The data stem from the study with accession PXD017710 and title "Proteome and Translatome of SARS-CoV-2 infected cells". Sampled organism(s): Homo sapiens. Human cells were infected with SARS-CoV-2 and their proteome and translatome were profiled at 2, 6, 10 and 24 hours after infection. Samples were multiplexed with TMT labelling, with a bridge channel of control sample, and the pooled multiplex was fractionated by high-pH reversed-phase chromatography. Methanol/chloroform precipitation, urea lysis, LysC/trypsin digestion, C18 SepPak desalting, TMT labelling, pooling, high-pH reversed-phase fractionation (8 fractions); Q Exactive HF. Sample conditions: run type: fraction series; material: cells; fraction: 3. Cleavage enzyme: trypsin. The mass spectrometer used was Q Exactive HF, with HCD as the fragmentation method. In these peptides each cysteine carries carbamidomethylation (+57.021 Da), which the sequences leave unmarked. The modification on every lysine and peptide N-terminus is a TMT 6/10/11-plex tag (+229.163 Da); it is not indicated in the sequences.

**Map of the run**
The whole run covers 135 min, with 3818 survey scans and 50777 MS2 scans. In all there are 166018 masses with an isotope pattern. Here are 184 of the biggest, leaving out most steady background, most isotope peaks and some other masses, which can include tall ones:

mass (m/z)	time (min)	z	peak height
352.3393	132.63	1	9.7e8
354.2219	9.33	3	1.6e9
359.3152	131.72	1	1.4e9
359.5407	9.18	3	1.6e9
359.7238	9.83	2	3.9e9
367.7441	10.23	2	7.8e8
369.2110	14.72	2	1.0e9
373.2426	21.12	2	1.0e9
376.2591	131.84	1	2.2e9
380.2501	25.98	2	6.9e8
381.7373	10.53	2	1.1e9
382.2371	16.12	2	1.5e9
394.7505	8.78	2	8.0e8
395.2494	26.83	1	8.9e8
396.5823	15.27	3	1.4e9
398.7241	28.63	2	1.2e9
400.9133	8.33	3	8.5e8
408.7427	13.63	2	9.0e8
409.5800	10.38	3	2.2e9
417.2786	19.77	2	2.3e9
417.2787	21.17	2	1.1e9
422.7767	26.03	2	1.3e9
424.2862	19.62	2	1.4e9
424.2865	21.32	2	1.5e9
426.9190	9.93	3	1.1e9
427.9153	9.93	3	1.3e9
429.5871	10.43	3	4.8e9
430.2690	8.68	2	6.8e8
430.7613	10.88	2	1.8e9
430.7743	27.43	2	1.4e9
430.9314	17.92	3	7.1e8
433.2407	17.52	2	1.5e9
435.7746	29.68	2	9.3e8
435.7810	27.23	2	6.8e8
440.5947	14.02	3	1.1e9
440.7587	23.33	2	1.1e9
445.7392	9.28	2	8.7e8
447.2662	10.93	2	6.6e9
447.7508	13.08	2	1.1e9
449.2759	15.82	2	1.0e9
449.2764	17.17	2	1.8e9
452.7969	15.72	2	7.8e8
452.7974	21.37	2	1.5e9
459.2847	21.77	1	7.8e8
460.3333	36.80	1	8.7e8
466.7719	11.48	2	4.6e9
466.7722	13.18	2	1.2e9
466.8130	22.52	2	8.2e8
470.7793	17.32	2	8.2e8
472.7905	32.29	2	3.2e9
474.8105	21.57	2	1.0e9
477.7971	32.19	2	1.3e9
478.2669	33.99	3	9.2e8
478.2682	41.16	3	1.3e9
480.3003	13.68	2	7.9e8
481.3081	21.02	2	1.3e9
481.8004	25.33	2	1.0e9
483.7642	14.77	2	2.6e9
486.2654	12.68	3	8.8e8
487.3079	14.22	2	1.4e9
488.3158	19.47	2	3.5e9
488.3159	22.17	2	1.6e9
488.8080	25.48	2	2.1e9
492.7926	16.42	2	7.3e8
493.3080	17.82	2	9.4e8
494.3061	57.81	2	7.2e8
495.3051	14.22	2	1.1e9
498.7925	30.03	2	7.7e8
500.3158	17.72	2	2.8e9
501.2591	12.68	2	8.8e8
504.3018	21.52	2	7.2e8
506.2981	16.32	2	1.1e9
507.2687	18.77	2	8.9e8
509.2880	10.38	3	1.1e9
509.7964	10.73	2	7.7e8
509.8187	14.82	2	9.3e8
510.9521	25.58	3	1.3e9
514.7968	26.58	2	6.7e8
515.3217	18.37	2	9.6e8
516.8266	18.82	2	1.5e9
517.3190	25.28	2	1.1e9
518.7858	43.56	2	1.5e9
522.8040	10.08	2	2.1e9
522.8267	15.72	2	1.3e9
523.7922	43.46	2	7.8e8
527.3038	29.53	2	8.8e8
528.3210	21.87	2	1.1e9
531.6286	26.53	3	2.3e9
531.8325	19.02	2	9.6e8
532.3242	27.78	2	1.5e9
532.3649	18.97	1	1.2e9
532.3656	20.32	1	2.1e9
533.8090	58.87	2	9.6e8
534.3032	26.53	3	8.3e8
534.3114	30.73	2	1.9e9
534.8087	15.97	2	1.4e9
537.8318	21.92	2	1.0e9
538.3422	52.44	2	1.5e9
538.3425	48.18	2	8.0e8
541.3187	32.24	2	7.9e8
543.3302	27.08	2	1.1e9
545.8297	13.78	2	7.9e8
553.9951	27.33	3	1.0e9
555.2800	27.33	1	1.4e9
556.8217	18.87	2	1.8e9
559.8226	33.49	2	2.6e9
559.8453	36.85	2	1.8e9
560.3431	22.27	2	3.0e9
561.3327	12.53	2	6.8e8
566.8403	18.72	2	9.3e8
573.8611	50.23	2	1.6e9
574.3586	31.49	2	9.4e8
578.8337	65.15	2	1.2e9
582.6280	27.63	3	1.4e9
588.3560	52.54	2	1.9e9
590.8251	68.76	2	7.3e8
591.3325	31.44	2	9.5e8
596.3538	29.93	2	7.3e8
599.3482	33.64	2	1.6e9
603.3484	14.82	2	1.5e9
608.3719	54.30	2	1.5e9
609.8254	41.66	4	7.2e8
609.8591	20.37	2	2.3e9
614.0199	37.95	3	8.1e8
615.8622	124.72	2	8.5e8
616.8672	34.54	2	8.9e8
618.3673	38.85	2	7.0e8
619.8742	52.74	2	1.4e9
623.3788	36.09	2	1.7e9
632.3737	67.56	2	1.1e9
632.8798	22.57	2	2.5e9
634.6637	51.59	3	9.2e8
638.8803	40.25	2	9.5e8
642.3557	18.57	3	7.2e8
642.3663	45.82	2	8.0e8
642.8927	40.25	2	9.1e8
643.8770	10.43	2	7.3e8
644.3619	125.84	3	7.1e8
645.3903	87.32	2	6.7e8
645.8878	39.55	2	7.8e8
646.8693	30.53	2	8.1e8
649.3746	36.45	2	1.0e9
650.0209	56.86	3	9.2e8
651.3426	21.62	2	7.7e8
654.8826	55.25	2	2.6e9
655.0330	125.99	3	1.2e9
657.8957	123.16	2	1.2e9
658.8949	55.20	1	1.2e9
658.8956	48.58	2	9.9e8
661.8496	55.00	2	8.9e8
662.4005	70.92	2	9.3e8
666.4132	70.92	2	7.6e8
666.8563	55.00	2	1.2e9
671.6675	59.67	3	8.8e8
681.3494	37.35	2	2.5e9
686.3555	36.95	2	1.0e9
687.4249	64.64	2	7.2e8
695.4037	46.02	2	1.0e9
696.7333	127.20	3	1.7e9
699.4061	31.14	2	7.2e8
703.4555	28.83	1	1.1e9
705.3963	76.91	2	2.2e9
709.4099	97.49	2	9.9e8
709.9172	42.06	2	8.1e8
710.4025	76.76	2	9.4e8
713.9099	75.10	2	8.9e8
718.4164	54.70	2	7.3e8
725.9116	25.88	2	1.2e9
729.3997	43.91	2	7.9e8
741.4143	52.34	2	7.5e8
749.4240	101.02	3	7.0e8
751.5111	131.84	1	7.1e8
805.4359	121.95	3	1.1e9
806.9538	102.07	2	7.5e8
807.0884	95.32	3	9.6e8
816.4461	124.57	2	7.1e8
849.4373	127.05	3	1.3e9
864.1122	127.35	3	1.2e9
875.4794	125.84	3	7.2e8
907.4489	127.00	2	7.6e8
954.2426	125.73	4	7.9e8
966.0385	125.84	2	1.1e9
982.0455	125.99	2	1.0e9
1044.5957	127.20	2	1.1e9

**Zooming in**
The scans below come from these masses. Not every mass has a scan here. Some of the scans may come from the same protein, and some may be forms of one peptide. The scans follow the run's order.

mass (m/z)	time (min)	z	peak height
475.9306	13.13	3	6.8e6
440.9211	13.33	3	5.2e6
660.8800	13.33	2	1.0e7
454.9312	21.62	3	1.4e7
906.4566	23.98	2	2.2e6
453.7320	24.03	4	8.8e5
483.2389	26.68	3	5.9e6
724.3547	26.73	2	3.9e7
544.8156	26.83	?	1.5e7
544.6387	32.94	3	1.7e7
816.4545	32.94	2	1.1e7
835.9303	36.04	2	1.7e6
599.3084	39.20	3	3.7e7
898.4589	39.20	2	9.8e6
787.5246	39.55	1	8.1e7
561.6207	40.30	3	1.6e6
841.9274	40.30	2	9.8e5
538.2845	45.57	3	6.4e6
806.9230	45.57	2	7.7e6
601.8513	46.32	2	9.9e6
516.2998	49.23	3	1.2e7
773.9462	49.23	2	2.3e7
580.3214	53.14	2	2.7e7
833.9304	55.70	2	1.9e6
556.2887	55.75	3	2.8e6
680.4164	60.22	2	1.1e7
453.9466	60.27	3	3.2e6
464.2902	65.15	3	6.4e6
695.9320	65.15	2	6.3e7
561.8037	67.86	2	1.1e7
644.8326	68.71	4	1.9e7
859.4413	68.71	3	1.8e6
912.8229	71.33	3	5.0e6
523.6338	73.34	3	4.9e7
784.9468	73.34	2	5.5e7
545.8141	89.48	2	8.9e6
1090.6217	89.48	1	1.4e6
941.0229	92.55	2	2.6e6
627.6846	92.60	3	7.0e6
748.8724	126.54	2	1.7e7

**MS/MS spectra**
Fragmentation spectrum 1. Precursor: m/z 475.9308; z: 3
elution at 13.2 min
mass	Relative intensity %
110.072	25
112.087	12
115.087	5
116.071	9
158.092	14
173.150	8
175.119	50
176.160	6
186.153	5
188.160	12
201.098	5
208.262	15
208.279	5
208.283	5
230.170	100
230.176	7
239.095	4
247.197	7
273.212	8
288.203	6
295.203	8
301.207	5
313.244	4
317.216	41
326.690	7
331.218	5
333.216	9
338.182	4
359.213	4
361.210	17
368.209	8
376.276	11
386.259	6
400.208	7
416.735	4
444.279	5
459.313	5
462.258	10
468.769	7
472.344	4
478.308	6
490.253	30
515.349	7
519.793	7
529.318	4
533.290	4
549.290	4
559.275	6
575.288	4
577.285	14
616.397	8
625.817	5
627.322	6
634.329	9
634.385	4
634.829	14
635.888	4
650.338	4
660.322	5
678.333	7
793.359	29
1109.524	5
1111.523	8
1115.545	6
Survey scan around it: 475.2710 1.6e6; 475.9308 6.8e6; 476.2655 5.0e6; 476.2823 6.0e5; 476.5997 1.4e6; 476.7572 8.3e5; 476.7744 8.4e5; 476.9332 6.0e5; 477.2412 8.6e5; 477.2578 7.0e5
Interpretation: MESTDTKR
Reliability: almost certain
Could also be: none
Peak annotations: 112.087 imm. R-NH3, 158.092 y1-NH3, 175.119 y1, 230.170 tag ion, 317.216 y3++, 333.216 a1, 361.210 b1, 416.735 y5-NH3++, 462.258 a2, 468.769 y6++, 490.253 b2, 515.349 y2-NH3, 533.290 y7++, 549.290 a3, 559.275 b3-H2O, 577.285 b3, 616.397 y3-NH3, 650.338 a4, 660.322 b4-H2O, 678.333 b4, 793.359 b5

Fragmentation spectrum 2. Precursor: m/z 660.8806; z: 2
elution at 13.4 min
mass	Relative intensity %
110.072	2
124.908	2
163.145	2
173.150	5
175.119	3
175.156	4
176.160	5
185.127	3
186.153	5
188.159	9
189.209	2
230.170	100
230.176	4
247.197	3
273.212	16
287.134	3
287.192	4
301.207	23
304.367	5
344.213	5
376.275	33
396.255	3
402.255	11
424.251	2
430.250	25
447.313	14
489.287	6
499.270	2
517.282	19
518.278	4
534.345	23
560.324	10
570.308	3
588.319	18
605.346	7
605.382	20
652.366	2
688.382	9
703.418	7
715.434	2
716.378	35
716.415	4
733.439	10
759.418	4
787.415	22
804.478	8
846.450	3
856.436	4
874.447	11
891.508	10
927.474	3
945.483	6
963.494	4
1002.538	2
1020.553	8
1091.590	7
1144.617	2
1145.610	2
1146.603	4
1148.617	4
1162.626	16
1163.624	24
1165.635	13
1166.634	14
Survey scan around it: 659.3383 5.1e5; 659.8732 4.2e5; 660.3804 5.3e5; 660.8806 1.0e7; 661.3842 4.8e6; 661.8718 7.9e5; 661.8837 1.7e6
Interpretation: AESAQASAK
Reliability: almost certain
Could also be: none
Peak annotations: 230.170 tag ion, 273.212 a1, 287.134 int(SAQ), 301.207 b1, 376.275 y1, 402.255 a2, 430.250 b2, 447.313 y2, 489.287 a3, 499.270 b3-H2O, 517.282 b3, 534.345 y3, 560.324 a4, 570.308 b4-H2O, 588.319 b4, 605.382 y4, 652.366 parent-NH3++, 688.382 a5, 715.434 y5-H2O, 716.378 b5, 716.415 y5-NH3, 733.439 y5, 759.418 a6, 787.415 b6, 804.478 y6, 846.450 a7, 856.436 b7-H2O, 874.447 b7, 891.508 y7, 927.474 b8-H2O, 945.483 b8, 1002.538 y8-H2O, 1020.553 y8

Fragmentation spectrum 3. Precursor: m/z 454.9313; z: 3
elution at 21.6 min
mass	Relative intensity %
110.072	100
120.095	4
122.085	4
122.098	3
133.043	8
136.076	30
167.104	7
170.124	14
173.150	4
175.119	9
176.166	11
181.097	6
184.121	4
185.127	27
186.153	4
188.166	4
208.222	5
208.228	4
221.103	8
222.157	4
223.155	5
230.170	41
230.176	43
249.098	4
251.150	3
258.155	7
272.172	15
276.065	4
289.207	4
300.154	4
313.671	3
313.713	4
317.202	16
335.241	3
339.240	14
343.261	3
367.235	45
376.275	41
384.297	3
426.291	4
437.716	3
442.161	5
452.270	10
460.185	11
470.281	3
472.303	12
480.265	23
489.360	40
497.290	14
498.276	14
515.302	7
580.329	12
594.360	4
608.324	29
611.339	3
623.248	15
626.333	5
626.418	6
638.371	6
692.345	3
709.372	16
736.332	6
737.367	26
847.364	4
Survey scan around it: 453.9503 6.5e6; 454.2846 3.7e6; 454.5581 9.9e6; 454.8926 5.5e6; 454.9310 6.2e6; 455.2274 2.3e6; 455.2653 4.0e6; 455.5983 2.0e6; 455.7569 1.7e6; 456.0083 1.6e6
Interpretation: SYQEHLK
Reliability: almost certain
Could also be: none
Peak annotations: 110.072 imm. H, 136.076 imm. Y, 223.155 int(HL-CO), 230.170 tag ion, 251.150 int(HL), 289.207 a1, 313.713 y3++, 317.202 b1, 376.275 y1, 437.716 b5++, 452.270 a2, 480.265 b2, 489.360 y2, 580.329 a3, 608.324 b3, 626.418 y3, 709.372 a4, 737.367 b4

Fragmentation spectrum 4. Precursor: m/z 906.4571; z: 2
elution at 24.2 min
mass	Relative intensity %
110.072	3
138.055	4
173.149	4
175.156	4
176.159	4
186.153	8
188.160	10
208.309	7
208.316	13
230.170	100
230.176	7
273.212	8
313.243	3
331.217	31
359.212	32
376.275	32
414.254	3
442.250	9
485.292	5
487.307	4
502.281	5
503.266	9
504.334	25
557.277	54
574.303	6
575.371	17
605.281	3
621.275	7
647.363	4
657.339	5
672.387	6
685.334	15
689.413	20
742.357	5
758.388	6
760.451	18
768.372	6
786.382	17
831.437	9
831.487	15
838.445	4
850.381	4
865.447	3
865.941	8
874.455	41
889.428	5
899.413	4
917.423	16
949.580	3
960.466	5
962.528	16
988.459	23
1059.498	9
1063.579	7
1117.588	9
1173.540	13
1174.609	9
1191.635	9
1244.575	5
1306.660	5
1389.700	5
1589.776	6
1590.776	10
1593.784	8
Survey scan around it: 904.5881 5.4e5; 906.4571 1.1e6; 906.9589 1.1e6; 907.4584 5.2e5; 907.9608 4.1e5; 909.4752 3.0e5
Interpretation: EM(ox)DQTMAANAQK
Reliability: almost certain
Could also be: none
Peak annotations: 230.170 tag ion, 331.217 a1, 359.212 b1, 376.275 y1, 442.250 b2-CH4SO, 487.307 y2-NH3, 504.334 y2, 557.277 b3-CH4SO, 575.371 y3, 621.275 b3, 672.387 y4-NH3, 685.334 b4-CH4SO, 689.413 y4, 760.451 y5, 786.382 b5-CH4SO, 831.487 y6, 850.381 b5, 874.455 parent-CH4SO++, 917.423 b6-CH4SO, 962.528 y7, 988.459 b7-CH4SO, 1059.498 b8-CH4SO, 1063.579 y8, 1173.540 b9-CH4SO, 1174.609 y9-NH3, 1191.635 y9, 1244.575 b10-CH4SO, 1306.660 y10, 1389.700 y11-CH4SO

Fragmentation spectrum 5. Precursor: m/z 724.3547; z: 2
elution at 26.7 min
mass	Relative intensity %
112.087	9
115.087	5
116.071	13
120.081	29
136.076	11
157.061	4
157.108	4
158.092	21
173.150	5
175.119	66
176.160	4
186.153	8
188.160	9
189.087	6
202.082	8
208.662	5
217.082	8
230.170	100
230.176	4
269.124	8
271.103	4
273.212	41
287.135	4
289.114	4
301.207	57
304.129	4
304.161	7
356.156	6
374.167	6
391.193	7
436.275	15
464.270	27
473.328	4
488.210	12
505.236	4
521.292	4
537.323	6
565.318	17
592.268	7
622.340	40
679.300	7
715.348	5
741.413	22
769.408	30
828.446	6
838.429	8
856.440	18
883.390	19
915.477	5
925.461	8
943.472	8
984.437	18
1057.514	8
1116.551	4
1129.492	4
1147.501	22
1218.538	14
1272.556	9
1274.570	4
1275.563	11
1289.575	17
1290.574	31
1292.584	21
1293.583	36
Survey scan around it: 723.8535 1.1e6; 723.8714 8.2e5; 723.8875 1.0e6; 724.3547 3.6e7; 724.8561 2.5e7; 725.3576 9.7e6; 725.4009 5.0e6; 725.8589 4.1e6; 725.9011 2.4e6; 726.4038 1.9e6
Interpretation: AYTGFSSNSER
Reliability: almost certain
Could also be: none
Peak annotations: 112.087 imm. R-NH3, 120.081 imm. F, 136.076 imm. Y, 157.108 y1-H2O, 158.092 y1-NH3, 175.119 y1, 189.087 int(SE-CO), 202.082 int(SN), 217.082 int(SE), 230.170 tag ion, 271.103 int(SSN-H2O), 273.212 a1, 287.135 y2-NH3, 289.114 int(SSN), 301.207 b1, 304.161 y2, 374.167 y3-NH3, 391.193 y3, 436.275 a2, 464.270 b2, 488.210 y4-NH3, 505.236 y4, 537.323 a3, 565.318 b3, 592.268 y5, 622.340 b4, 679.300 y6, 715.348 parent-H2O++, 741.413 a5, 769.408 b5, 828.446 a6, 838.429 b6-H2O, 856.440 b6, 883.390 y8, 915.477 a7, 925.461 b7-H2O, 943.472 b7, 984.437 y9, 1057.514 b8, 1129.492 y10-H2O, 1147.501 y10

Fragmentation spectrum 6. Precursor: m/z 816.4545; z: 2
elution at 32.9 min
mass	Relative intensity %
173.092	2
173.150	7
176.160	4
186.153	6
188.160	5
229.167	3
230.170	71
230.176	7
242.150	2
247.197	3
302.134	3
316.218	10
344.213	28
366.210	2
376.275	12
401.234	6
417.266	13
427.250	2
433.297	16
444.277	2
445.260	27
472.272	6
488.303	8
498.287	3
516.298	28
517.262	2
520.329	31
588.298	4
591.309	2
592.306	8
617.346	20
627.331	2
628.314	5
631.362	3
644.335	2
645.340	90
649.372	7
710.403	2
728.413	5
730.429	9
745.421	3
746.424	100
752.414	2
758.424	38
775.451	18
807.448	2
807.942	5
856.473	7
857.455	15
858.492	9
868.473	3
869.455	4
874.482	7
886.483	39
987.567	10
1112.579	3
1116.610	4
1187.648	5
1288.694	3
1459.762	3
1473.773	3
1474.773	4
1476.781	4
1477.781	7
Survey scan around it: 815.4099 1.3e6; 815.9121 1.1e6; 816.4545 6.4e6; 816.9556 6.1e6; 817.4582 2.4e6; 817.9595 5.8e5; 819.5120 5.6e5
Interpretation: NTAELQPESGK
Reliability: almost certain
Could also be: none
Peak annotations: 173.092 int(TA), 230.170 tag ion, 242.150 int(LQ), 302.134 int(TAE), 316.218 a1, 344.213 b1, 376.275 y1, 417.266 a2, 427.250 b2-H2O, 433.297 y2, 445.260 b2, 488.303 a3, 498.287 b3-H2O, 516.298 b3, 520.329 y3, 617.346 a4, 627.331 b4-H2O, 628.314 b4-NH3, 631.362 y4-H2O, 645.340 b4, 649.372 y4, 728.413 y5-H2O, 730.429 a5, 746.424 y5, 758.424 b5, 807.448 parent-H2O++, 807.942 parent-NH3++, 856.473 y6-H2O, 857.455 y6-NH3, 858.492 a6, 868.473 b6-H2O, 869.455 b6-NH3, 874.482 y6, 886.483 b6, 987.567 y7, 1112.579 b8, 1116.610 y8, 1187.648 y9, 1288.694 y10

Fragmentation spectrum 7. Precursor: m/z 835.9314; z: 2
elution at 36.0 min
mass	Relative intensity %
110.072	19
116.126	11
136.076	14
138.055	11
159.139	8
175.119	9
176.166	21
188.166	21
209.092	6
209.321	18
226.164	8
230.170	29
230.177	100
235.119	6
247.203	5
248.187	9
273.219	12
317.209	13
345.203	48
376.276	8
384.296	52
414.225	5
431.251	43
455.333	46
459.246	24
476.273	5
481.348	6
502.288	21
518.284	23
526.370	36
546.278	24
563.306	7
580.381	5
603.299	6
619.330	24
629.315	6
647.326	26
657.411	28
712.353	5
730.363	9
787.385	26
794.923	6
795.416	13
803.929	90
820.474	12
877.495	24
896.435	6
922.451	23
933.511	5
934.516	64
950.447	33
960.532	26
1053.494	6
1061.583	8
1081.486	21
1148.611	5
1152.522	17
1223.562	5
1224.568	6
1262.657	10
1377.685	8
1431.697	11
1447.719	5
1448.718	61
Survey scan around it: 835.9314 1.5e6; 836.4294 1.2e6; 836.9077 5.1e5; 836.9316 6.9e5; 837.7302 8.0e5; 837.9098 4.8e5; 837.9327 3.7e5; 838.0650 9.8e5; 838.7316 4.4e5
Interpretation: not identified

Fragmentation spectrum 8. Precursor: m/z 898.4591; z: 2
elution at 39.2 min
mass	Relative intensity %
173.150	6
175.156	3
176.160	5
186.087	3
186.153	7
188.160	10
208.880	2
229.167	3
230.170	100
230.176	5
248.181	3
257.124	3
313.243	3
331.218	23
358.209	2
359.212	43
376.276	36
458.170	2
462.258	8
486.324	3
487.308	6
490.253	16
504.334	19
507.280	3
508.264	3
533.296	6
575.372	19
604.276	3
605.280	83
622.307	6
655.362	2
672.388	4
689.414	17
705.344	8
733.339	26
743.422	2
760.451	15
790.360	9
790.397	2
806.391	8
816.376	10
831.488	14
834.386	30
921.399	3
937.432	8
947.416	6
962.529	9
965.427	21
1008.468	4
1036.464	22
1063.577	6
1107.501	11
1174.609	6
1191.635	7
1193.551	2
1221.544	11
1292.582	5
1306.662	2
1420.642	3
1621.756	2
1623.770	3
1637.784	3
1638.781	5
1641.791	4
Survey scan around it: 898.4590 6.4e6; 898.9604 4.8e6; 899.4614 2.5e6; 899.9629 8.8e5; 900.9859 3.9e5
Compared with scan 4, the neutral mass is about 16.00 Da lighter. Recurring here: scan 4's y3, y4, y5, y6, y7, y8, y9 and y10. Shifted by that mass: scan 4's b3 to 605.280, b5 to 834.386.
Interpretation: EMDQTMAANAQK
Reliability: almost certain
Could also be: none
Peak annotations: 186.087 int(AN), 230.170 tag ion, 257.124 int(AAN), 331.218 a1, 359.212 b1, 376.276 y1, 462.258 a2, 486.324 y2-H2O, 487.308 y2-NH3, 490.253 b2, 504.334 y2, 575.372 y3, 605.280 b3, 672.388 y4-NH3, 689.414 y4, 705.344 a4, 733.339 b4, 743.422 y5-NH3, 760.451 y5, 806.391 a5, 816.376 b5-H2O, 831.488 y6, 834.386 b5, 937.432 a6, 947.416 b6-H2O, 962.529 y7, 965.427 b6, 1008.468 a7, 1036.464 b7, 1063.577 y8, 1107.501 b8, 1174.609 y9-NH3, 1191.635 y9, 1193.551 a9, 1221.544 b9, 1292.582 b10, 1306.662 y10, 1420.642 b11

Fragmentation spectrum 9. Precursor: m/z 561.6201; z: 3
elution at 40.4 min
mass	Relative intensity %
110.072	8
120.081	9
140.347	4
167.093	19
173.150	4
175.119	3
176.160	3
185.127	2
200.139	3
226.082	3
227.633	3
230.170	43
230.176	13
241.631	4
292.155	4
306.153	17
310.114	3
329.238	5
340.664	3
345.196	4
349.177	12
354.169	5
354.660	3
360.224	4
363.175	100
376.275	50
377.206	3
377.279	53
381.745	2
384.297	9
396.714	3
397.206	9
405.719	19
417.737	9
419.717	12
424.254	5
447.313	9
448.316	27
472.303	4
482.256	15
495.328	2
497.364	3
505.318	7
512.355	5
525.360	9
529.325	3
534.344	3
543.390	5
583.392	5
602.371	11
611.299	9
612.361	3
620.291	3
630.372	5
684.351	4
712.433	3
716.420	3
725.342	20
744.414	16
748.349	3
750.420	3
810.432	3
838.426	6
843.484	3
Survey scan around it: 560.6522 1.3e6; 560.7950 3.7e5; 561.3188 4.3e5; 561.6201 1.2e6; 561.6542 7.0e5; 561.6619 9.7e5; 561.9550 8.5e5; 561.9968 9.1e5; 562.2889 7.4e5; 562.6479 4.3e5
Interpretation: M(ox)ENQAFDPEK
Reliability: highly likely
Could also be: none
Peak annotations: 120.081 imm. F, 230.170 tag ion, 376.275 y1, 377.206 b1, 505.318 y2, 602.371 y3, 620.291 b3, 684.351 b4-CH4SO, 748.349 b4

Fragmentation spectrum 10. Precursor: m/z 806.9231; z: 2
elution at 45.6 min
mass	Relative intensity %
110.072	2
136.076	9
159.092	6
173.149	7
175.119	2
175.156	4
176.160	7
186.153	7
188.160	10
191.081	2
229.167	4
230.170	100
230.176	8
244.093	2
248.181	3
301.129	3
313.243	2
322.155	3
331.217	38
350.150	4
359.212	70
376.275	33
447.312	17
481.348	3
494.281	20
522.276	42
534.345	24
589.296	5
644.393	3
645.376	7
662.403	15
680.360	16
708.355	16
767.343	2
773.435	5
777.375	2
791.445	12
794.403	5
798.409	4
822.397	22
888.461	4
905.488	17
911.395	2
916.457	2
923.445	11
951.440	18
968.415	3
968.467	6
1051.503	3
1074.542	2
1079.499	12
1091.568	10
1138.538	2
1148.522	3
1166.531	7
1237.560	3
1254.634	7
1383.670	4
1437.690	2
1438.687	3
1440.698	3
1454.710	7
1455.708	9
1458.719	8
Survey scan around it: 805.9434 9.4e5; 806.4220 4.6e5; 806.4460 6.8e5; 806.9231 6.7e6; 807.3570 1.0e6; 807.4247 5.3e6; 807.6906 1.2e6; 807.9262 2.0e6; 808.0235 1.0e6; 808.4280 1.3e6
Interpretation: EYWNEQSAK
Reliability: almost certain
Could also be: none
Peak annotations: 136.076 imm. Y, 159.092 imm. W, 230.170 tag ion, 244.093 int(NE), 301.129 int(WN), 322.155 int(YW-CO), 331.217 a1, 350.150 int(YW), 359.212 b1, 376.275 y1, 447.312 y2, 494.281 a2, 522.276 b2, 534.345 y3, 644.393 y4-H2O, 645.376 y4-NH3, 662.403 y4, 680.360 a3, 708.355 b3, 773.435 y5-H2O, 791.445 y5, 794.403 a4, 798.409 parent-NH3++, 822.397 b4, 888.461 y6-NH3, 905.488 y6, 923.445 a5, 951.440 b5, 1051.503 a6, 1074.542 y7-NH3, 1079.499 b6, 1091.568 y7, 1138.538 a7, 1148.522 b7-H2O, 1166.531 b7, 1237.560 b8, 1254.634 y8

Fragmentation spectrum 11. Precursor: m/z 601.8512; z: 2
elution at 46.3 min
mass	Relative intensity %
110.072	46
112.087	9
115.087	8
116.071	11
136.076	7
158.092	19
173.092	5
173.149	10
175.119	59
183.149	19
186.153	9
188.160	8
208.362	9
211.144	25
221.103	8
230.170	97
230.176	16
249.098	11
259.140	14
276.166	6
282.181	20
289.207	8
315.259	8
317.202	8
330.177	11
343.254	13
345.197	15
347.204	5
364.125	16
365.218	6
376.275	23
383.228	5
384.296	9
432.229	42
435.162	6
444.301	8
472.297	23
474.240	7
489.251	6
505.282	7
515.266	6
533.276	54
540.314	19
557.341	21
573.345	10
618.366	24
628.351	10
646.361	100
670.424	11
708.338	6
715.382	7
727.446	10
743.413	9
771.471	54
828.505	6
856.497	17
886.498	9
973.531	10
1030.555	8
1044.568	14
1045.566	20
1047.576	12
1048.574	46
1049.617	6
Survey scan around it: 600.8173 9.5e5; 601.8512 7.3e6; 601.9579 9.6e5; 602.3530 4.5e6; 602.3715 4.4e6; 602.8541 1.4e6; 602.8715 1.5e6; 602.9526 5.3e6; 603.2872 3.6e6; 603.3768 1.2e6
Interpretation: SDTLPLATR
Reliability: almost certain
Could also be: none
Peak annotations: 112.087 imm. R-NH3, 158.092 y1-NH3, 173.092 int(AT), 175.119 y1, 183.149 int(LP-CO), 211.144 int(LP), 230.170 tag ion, 259.140 y2-NH3, 276.166 y2, 282.181 int(PLA), 289.207 a1, 317.202 b1, 330.177 y3-NH3, 347.204 y3, 383.228 int(PLAT), 432.229 b2, 505.282 a3, 515.266 b3-H2O, 533.276 b3, 540.314 y5-NH3, 557.341 y5, 618.366 a4, 628.351 b4-H2O, 646.361 b4, 670.424 y6, 743.413 b5, 771.471 y7, 828.505 a6, 856.497 b6, 886.498 y8

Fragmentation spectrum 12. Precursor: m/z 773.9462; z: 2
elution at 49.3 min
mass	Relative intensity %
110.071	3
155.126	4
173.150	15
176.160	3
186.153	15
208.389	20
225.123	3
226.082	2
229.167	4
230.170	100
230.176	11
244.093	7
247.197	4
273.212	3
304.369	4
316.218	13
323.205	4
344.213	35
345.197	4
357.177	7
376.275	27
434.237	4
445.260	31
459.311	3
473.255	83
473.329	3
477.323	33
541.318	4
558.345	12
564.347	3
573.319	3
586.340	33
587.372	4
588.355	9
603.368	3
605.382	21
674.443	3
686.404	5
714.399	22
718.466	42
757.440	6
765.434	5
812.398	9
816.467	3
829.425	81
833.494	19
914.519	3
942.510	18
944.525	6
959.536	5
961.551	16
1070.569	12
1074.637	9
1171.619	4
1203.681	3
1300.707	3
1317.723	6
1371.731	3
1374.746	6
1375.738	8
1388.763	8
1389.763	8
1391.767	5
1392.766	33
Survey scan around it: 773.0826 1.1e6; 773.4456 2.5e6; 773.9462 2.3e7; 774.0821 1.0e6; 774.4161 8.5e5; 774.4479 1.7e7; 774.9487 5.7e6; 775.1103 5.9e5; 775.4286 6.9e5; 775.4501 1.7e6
Interpretation: NEIQDLQTK
Reliability: almost certain
Could also be: none
Peak annotations: 230.170 tag ion, 244.093 int(QD), 316.218 a1, 344.213 b1, 357.177 int(IQD), 376.275 y1, 445.260 a2, 459.311 y2-H2O, 473.255 b2, 477.323 y2, 558.345 a3, 586.340 b3, 587.372 y3-H2O, 588.355 y3-NH3, 605.382 y3, 686.404 a4, 714.399 b4, 718.466 y4, 765.434 parent-NH3++, 812.398 b5-NH3, 816.467 y5-NH3, 829.425 b5, 833.494 y5, 914.519 a6, 942.510 b6, 944.525 y6-NH3, 961.551 y6, 1070.569 b7, 1074.637 y7, 1171.619 b8, 1203.681 y8

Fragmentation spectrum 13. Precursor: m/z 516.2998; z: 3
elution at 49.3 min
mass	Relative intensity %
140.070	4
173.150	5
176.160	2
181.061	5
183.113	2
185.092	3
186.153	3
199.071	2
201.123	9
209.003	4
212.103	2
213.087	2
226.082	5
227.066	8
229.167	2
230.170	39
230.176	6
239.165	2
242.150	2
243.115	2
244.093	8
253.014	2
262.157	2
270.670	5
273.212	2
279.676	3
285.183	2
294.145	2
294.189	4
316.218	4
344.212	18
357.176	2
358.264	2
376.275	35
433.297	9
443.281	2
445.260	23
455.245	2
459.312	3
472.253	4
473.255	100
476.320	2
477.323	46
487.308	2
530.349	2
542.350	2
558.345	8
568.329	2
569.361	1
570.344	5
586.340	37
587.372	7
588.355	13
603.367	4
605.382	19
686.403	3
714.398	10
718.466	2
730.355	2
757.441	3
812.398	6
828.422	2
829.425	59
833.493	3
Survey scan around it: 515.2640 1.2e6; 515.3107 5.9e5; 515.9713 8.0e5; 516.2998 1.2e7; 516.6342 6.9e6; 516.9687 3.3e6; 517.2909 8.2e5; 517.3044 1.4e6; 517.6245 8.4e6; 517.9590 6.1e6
The same neutral mass as scan 12, in a different charge state and at about the same time. Shared peaks include scan 12's b3, b4, b5, y1, y2, y3, y4 and y5.
Interpretation: NEIQDLQTK
Reliability: almost certain
Could also be: none
Peak annotations: 230.170 tag ion, 239.165 y2++, 242.150 int(IQ), 244.093 int(QD), 294.189 y3-H2O++, 316.218 a1, 344.212 b1, 357.176 int(IQD), 358.264 y1-H2O, 376.275 y1, 445.260 a2, 455.245 b2-H2O, 459.312 y2-H2O, 473.255 b2, 477.323 y2, 558.345 a3, 568.329 b3-H2O, 586.340 b3, 587.372 y3-H2O, 588.355 y3-NH3, 605.382 y3, 686.403 a4, 714.398 b4, 718.466 y4, 812.398 b5-NH3, 829.425 b5, 833.493 y5

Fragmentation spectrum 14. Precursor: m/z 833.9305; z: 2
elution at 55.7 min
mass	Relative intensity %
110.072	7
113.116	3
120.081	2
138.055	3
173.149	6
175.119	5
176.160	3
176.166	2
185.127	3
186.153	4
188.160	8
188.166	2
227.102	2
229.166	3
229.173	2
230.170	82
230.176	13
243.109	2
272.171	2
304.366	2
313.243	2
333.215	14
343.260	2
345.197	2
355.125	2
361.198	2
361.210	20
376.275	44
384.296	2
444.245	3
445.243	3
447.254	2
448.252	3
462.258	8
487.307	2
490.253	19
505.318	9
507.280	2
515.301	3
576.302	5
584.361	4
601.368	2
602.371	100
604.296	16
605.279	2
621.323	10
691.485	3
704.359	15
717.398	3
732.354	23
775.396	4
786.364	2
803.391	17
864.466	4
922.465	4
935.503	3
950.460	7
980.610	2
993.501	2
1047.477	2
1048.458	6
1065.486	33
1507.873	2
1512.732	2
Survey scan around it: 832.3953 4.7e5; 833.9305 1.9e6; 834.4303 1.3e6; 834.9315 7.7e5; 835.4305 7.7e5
Compared with scan 9, the neutral mass is about 15.99 Da lighter. Recurring here: that scan's y1, y2 and y3. Moved by the same mass: scan 9's b1 to 361.210, b3 to 604.296, b4 to 732.354.
Interpretation: MENQAFDPEK
Reliability: almost certain
Could also be: none
Peak annotations: 120.081 imm. F, 227.102 int(PE), 230.170 tag ion, 243.109 int(NQ), 333.215 a1, 361.210 b1, 376.275 y1, 462.258 a2, 487.307 y2-H2O, 490.253 b2, 505.318 y2, 576.302 a3, 584.361 y3-H2O, 602.371 y3, 604.296 b3, 704.359 a4, 717.398 y4, 732.354 b4, 775.396 a5, 786.364 b5-NH3, 803.391 b5, 864.466 y5, 922.465 a6, 935.503 y6, 950.460 b6, 1047.477 b7-H2O, 1048.458 b7-NH3, 1065.486 b7

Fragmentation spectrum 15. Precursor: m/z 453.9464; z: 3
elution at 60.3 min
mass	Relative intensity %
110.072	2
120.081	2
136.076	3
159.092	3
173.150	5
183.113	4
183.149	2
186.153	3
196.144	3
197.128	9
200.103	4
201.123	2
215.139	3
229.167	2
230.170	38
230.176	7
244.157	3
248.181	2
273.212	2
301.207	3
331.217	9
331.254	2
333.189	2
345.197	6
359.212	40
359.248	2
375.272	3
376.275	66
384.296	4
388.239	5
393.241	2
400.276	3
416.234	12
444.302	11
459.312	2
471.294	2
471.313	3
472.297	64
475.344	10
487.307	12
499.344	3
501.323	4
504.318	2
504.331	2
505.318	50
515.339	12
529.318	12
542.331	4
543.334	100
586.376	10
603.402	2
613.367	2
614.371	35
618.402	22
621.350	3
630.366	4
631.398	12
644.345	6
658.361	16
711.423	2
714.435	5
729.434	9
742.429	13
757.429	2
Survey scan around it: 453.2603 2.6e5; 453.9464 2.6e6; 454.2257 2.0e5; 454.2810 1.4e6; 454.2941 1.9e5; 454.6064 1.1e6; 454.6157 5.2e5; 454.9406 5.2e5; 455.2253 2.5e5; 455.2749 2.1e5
Interpretation: ELAAQLEK
Reliability: almost certain
Could also be: none
Peak annotations: 200.103 int(AQ), 230.170 tag ion, 244.157 y2-H2O++, 331.217 a1, 359.212 b1, 359.248 y1-NH3, 376.275 y1, 444.302 a2, 472.297 b2, 487.307 y2-H2O, 505.318 y2, 515.339 a3, 543.334 b3, 586.376 a4, 614.371 b4, 618.402 y3, 714.435 a5, 729.434 y4-NH3, 742.429 b5

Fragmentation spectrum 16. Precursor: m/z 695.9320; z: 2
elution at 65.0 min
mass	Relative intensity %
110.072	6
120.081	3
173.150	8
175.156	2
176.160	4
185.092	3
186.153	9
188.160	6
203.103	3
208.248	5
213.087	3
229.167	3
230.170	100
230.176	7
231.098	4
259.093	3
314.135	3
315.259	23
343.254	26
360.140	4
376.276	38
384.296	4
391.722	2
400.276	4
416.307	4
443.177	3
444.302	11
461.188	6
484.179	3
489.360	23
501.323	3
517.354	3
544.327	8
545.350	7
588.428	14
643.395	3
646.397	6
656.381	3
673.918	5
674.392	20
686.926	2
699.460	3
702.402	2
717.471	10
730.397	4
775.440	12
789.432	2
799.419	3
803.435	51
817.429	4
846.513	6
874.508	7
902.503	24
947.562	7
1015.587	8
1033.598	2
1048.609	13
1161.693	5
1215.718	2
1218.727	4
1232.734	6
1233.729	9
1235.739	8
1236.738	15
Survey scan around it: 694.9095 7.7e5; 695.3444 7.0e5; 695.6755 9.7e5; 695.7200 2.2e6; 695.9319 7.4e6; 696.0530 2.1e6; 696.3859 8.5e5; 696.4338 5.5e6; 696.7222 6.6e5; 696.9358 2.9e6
Interpretation: LTTEEVIK
Reliability: almost certain
Could also be: none
Peak annotations: 185.092 int(TT-H2O), 203.103 int(TT), 213.087 int(TE-H2O), 230.170 tag ion, 231.098 int(TE), 259.093 int(EE), 315.259 a1, 343.254 b1, 360.140 int(TEE), 376.276 y1, 416.307 a2, 444.302 b2, 461.188 int(TTEE), 489.360 y2, 517.354 a3, 545.350 b3, 588.428 y3, 646.397 a4, 656.381 b4-H2O, 674.392 b4, 686.926 parent-H2O++, 699.460 y4-H2O, 717.471 y4, 775.440 a5, 803.435 b5, 846.513 y5, 874.508 a6, 902.503 b6, 947.562 y6, 1015.587 b7, 1048.609 y7

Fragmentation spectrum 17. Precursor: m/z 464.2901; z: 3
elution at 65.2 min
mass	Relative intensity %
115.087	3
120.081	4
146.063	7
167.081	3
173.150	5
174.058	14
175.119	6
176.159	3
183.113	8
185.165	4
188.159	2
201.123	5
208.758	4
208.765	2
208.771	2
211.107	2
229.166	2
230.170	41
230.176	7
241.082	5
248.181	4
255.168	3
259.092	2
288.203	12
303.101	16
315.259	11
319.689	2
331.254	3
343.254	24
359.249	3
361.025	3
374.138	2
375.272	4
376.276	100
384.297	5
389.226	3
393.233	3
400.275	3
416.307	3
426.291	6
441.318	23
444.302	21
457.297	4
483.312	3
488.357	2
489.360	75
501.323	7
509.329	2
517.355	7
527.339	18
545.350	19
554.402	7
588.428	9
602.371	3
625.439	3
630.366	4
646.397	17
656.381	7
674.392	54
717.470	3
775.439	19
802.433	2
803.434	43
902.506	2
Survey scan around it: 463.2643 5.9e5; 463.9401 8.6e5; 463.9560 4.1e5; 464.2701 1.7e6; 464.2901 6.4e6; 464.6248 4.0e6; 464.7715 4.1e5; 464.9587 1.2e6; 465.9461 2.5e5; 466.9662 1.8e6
Same neutral mass as scan 16, in a different charge state and at about the same time. Recurring here: scan 16's b3, b4, b5, b6, y1, y2, y3 and y4.
Interpretation: LTTEEVIK
Reliability: almost certain
Could also be: none
Peak annotations: 230.170 tag ion, 241.082 int(EE-H2O), 259.092 int(EE), 315.259 a1, 343.254 b1, 359.249 y1-NH3, 376.276 y1, 416.307 a2, 426.291 b2-H2O, 444.302 b2, 489.360 y2, 517.355 a3, 527.339 b3-H2O, 545.350 b3, 588.428 y3, 646.397 a4, 656.381 b4-H2O, 674.392 b4, 717.470 y4, 775.439 a5, 803.434 b5, 902.506 b6

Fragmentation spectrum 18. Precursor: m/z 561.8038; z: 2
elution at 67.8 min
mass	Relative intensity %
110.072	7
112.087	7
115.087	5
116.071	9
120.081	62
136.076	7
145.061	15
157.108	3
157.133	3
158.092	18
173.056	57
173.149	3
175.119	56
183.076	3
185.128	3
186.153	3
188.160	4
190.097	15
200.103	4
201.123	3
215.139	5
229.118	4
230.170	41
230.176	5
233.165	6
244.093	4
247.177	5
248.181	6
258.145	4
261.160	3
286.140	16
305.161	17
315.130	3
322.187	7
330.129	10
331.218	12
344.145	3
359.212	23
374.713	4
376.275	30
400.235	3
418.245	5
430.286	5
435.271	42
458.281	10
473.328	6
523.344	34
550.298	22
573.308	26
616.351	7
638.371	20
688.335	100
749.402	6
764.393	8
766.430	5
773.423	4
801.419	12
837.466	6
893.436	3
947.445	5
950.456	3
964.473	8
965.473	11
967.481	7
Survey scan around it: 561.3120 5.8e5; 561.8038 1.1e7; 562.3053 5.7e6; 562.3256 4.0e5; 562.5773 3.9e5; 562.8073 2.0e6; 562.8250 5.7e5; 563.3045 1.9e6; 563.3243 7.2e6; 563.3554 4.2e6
Interpretation: EVDDLFR
Reliability: almost certain
Could also be: none
Peak annotations: 112.087 imm. R-NH3, 120.081 imm. F, 157.108 y1-H2O, 158.092 y1-NH3, 175.119 y1, 201.123 int(DL-CO), 229.118 int(DL), 230.170 tag ion, 233.165 int(LF-CO), 261.160 int(LF), 305.161 y2-NH3, 322.187 y2, 330.129 int(VDD), 331.218 a1, 344.145 int(DDL), 359.212 b1, 418.245 y3-NH3, 430.286 a2, 435.271 y3, 458.281 b2, 550.298 y4, 573.308 b3, 688.335 b4, 764.393 y6, 773.423 a5, 801.419 b5

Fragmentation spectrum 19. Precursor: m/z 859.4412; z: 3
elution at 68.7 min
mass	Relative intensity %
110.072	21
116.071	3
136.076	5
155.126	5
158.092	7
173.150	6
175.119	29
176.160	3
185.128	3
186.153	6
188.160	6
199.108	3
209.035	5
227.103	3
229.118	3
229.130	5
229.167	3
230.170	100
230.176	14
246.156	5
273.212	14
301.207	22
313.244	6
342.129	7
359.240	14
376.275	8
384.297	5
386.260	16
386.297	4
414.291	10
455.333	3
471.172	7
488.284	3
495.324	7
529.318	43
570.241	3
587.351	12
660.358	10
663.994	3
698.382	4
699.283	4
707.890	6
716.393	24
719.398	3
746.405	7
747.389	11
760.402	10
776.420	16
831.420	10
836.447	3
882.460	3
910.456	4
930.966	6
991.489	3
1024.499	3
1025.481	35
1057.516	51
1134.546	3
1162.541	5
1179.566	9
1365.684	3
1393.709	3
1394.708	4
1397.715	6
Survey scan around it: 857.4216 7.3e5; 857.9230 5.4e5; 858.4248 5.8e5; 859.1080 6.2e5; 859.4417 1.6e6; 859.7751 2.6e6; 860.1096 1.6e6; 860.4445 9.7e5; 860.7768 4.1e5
Interpretation: ALDMSYDHKPEDEVELAR
Reliability: almost certain
Could also be: none
Peak annotations: 110.072 imm. H, 136.076 imm. Y, 158.092 y1-NH3, 175.119 y1, 185.128 int(LA), 199.108 int(PE-CO), 227.103 int(PE), 229.118 int(LD), 229.130 y2-NH3, 230.170 tag ion, 246.156 y2, 273.212 a1, 301.207 b1, 342.129 int(PED), 359.240 y3, 386.297 a2, 414.291 b2, 471.172 int(PEDE), 488.284 y4, 495.324 int(HK), 529.318 b3, 570.241 int(PEDEV), 587.351 y5, 660.358 b4, 698.382 y6-H2O, 699.283 int(PEDEVE), 707.890 y10++, 716.393 y6, 719.398 a5, 747.389 b5, 760.402 b9++, 776.420 y11++, 831.420 y7, 882.460 a6, 910.456 b6, 930.966 b12++, 1024.499 y15++, 1025.481 b7, 1057.516 y9, 1134.546 a8, 1162.541 b8

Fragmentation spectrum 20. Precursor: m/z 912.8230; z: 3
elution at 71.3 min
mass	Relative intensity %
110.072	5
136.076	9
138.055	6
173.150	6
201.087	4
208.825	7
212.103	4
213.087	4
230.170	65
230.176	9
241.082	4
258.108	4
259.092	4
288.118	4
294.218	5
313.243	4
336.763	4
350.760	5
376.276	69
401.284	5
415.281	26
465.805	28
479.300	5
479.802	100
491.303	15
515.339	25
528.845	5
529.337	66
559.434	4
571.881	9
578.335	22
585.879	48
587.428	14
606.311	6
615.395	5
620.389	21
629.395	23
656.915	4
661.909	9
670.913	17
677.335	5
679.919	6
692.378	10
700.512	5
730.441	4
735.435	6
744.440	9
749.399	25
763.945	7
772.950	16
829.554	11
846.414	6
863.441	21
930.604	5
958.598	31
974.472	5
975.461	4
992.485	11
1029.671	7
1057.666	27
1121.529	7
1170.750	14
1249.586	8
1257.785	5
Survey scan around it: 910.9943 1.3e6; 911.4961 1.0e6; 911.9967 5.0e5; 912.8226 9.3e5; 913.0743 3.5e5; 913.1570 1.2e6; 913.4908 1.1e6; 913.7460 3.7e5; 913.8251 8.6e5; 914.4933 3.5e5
Interpretation: KLEEVLSTEGAEENGNSDK
Reliability: almost certain
Could also be: none
Peak annotations: 201.087 int(AE), 230.170 tag ion, 241.082 int(EE-H2O), 258.108 int(EGA), 259.092 int(EE), 288.118 int(TEG), 294.218 b1++, 350.760 b2++, 376.276 y1, 415.281 b3++, 479.802 b4++, 491.303 y2, 529.337 b5++, 559.434 a1, 578.335 y3, 585.879 b6++, 587.428 b1, 620.389 b7-H2O++, 629.395 b7++, 670.913 b8-H2O++, 679.919 b8++, 692.378 y4, 700.512 b2, 735.435 b9-H2O++, 744.440 b9++, 749.399 y5, 763.945 b10-H2O++, 772.950 b10++, 829.554 b3, 846.414 y6-NH3, 863.441 y6, 930.604 a4, 958.598 b4, 974.472 y7-H2O, 975.461 y7-NH3, 992.485 y7, 1029.671 a5, 1057.666 b5, 1121.529 y8, 1170.750 b6, 1249.586 y10, 1257.785 b7

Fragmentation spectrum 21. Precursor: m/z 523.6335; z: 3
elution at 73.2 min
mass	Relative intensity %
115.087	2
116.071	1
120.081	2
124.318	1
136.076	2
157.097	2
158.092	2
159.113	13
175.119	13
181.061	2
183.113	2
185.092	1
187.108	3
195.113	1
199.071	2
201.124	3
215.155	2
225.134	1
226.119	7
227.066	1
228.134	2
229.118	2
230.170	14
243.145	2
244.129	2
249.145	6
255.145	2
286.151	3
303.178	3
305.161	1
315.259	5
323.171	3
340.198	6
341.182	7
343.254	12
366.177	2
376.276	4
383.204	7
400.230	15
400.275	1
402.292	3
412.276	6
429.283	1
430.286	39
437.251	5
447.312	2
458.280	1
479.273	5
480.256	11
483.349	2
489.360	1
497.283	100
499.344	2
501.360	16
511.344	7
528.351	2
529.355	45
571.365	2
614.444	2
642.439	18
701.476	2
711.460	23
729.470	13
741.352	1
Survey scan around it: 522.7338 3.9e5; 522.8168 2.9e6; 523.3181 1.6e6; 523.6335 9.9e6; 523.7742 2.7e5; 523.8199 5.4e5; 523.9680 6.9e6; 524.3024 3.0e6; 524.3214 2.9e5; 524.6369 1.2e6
Interpretation: LSVISVEDPPQR
Reliability: almost certain
Could also be: none
Peak annotations: 158.092 y1-NH3, 159.113 int(SV-CO), 175.119 y1, 183.113 int(IS-H2O), 187.108 int(SV), 195.113 int(PP), 201.124 int(IS), 226.119 int(PQ), 229.118 int(VE), 230.170 tag ion, 249.145 y4++, 286.151 y2-NH3, 303.178 y2, 315.259 a1, 323.171 int(PPQ), 343.254 b1, 383.204 y3-NH3, 400.230 y3, 402.292 a2, 412.276 b2-H2O, 430.286 b2, 479.273 y4-H2O, 480.256 y4-NH3, 497.283 y4, 501.360 a3, 511.344 b3-H2O, 529.355 b3, 614.444 a4, 642.439 b4, 701.476 a5, 711.460 b5-H2O, 729.470 b5, 741.352 y6

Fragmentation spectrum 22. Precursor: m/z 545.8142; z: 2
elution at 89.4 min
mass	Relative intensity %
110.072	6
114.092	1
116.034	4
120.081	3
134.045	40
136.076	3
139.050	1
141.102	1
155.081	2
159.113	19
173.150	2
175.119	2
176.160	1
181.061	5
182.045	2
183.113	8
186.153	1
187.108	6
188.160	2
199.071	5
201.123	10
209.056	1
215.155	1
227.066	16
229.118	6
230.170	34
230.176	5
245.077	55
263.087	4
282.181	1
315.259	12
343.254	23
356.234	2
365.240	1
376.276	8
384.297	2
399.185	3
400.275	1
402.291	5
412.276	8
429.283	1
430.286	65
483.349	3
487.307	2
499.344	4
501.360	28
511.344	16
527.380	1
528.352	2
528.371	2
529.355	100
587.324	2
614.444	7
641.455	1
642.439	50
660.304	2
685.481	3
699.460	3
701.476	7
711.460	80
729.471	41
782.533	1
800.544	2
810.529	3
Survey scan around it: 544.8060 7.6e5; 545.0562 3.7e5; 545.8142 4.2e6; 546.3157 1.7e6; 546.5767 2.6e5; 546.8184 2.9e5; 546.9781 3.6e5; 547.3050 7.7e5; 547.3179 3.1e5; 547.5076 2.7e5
Against scan 21, this peptide measures about 478.26 Da lighter. Recurring here: that scan's b1, b2, b3, b4 and b5. Moved by the same mass: scan 21's y6 to 263.087 (y2 here).
Interpretation: LSVISVED
Reliability: almost certain
Could also be: none
Peak annotations: 116.034 y1-H2O, 134.045 y1, 159.113 int(SV-CO), 183.113 int(IS-H2O), 187.108 int(SV), 201.123 int(IS), 229.118 int(VE), 230.170 tag ion, 245.077 y2-H2O, 263.087 y2, 315.259 a1, 343.254 b1, 402.291 a2, 412.276 b2-H2O, 430.286 b2, 501.360 a3, 511.344 b3-H2O, 529.355 b3, 614.444 a4, 642.439 b4, 701.476 a5, 711.460 b5-H2O, 729.471 b5, 810.529 b6-H2O

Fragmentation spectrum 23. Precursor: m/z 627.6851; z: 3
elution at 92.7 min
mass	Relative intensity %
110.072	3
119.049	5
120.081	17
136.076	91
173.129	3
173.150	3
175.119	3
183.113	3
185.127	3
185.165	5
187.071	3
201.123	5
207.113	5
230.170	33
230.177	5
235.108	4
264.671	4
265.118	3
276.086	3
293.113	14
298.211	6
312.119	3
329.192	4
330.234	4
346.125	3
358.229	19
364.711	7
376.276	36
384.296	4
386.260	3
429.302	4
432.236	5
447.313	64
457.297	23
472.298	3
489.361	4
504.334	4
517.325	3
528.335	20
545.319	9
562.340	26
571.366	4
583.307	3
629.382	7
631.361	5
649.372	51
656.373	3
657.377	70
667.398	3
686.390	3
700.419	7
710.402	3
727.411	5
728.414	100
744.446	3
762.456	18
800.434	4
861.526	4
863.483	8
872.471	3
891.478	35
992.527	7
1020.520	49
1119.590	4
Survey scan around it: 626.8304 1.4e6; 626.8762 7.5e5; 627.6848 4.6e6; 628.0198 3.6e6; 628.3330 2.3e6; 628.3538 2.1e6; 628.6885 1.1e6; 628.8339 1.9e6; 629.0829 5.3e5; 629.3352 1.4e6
Interpretation: QVAEAYEVLSDAK
Reliability: almost certain
Could also be: none
Peak annotations: 136.076 imm. Y, 173.129 int(LS-CO), 183.113 int(LS-H2O), 187.071 int(DA), 201.123 int(LS), 207.113 int(AY-CO), 230.170 tag ion, 235.108 int(AY), 265.118 int(YE-CO), 293.113 int(YE), 330.234 a1, 358.229 b1, 376.276 y1, 429.302 a2, 447.313 y2, 457.297 b2, 528.335 b3, 562.340 y3, 629.382 a4, 631.361 y4-H2O, 649.372 y4, 657.377 b4, 700.419 a5, 710.402 b5-H2O, 728.414 b5, 744.446 y5-H2O, 762.456 y5, 861.526 y6, 863.483 a6, 891.478 b6, 992.527 a7, 1020.520 b7, 1119.590 b8

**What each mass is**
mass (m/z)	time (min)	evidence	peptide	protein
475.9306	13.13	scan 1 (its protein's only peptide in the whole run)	MESTDTKR	YTHDC1 (rests on one peptide)
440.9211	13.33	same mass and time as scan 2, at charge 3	AESAQASAK	GBP1 (or a close relative)
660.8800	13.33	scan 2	AESAQASAK	GBP1 (or a close relative)
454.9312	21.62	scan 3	SYQEHLK	GBP1
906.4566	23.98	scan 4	EM(ox)DQTMAANAQK	CMPK1
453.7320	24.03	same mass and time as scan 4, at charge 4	EM(ox)DQTMAANAQK	CMPK1
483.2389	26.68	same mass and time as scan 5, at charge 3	AYTGFSSNSER	PPM1G
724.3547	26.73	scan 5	AYTGFSSNSER	PPM1G
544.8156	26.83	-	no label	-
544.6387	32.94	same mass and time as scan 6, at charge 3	NTAELQPESGK	PPM1G
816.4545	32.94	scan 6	NTAELQPESGK	PPM1G
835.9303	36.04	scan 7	no label	-
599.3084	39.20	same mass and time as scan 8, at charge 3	EMDQTMAANAQK	CMPK1
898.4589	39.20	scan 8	EMDQTMAANAQK	CMPK1
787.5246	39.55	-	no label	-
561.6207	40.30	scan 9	M(ox)ENQAFDPEK	TRAM2
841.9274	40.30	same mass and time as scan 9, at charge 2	M(ox)ENQAFDPEK	TRAM2
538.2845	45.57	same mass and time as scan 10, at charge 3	EYWNEQSAK	TRAM2
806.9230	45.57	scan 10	EYWNEQSAK	TRAM2
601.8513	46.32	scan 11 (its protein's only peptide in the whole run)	SDTLPLATR	PWP2 (rests on one peptide)
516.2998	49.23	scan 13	NEIQDLQTK	GBP1
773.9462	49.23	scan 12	NEIQDLQTK	GBP1
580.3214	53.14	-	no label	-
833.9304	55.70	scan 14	MENQAFDPEK	TRAM2
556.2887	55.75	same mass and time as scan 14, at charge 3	MENQAFDPEK	TRAM2
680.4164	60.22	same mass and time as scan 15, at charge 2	ELAAQLEK	GBP1
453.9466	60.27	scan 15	ELAAQLEK	GBP1
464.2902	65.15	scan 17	LTTEEVIK	PPM1G
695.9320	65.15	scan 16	LTTEEVIK	PPM1G
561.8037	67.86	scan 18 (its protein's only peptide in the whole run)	EVDDLFR	CALML4 (rests on one peptide)
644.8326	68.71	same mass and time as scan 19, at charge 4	ALDMSYDHKPEDEVELAR	PPM1G
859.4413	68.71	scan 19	ALDMSYDHKPEDEVELAR	PPM1G
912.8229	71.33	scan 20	KLEEVLSTEGAEENGNSDK	PPM1G
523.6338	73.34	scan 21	LSVISVEDPPQR	ETFB
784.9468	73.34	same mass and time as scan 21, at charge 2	LSVISVEDPPQR	ETFB
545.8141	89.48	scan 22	LSVISVED	ETFB
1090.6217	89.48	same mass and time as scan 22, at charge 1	LSVISVED	ETFB
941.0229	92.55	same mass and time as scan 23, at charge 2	QVAEAYEVLSDAK	DNAJB6 (or a close relative)
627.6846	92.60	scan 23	QVAEAYEVLSDAK	DNAJB6 (or a close relative)
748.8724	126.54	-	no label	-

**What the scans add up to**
- Scans 2, 3, 12, 13 and 15: 4 peptides of Guanylate-binding protein 1 (GBP1, P32455). These scans cover residues 383-390, 496-504, 523-529 and 574-582 of its 592 residues. 1 of the peptides could also come from a close relative.
- Scans 5, 6, 16, 17, 19 and 20: 5 peptides of Protein phosphatase 1G (PPM1G, O15355). These scans cover residues 105-112, 210-220, 359-376, 509-519 and 521-539 of its 546 residues.
- Scans 9, 10 and 14: 2 peptides of Translocating chain-associated membrane protein 2 (TRAM2, Q15035). These scans cover residues 274-283 and 320-328 of its 370 residues.
- Scans 21 and 22: 2 peptides of Electron transfer flavoprotein subunit beta (ETFB, P38117). These scans cover residues 222-233 of its 255 residues.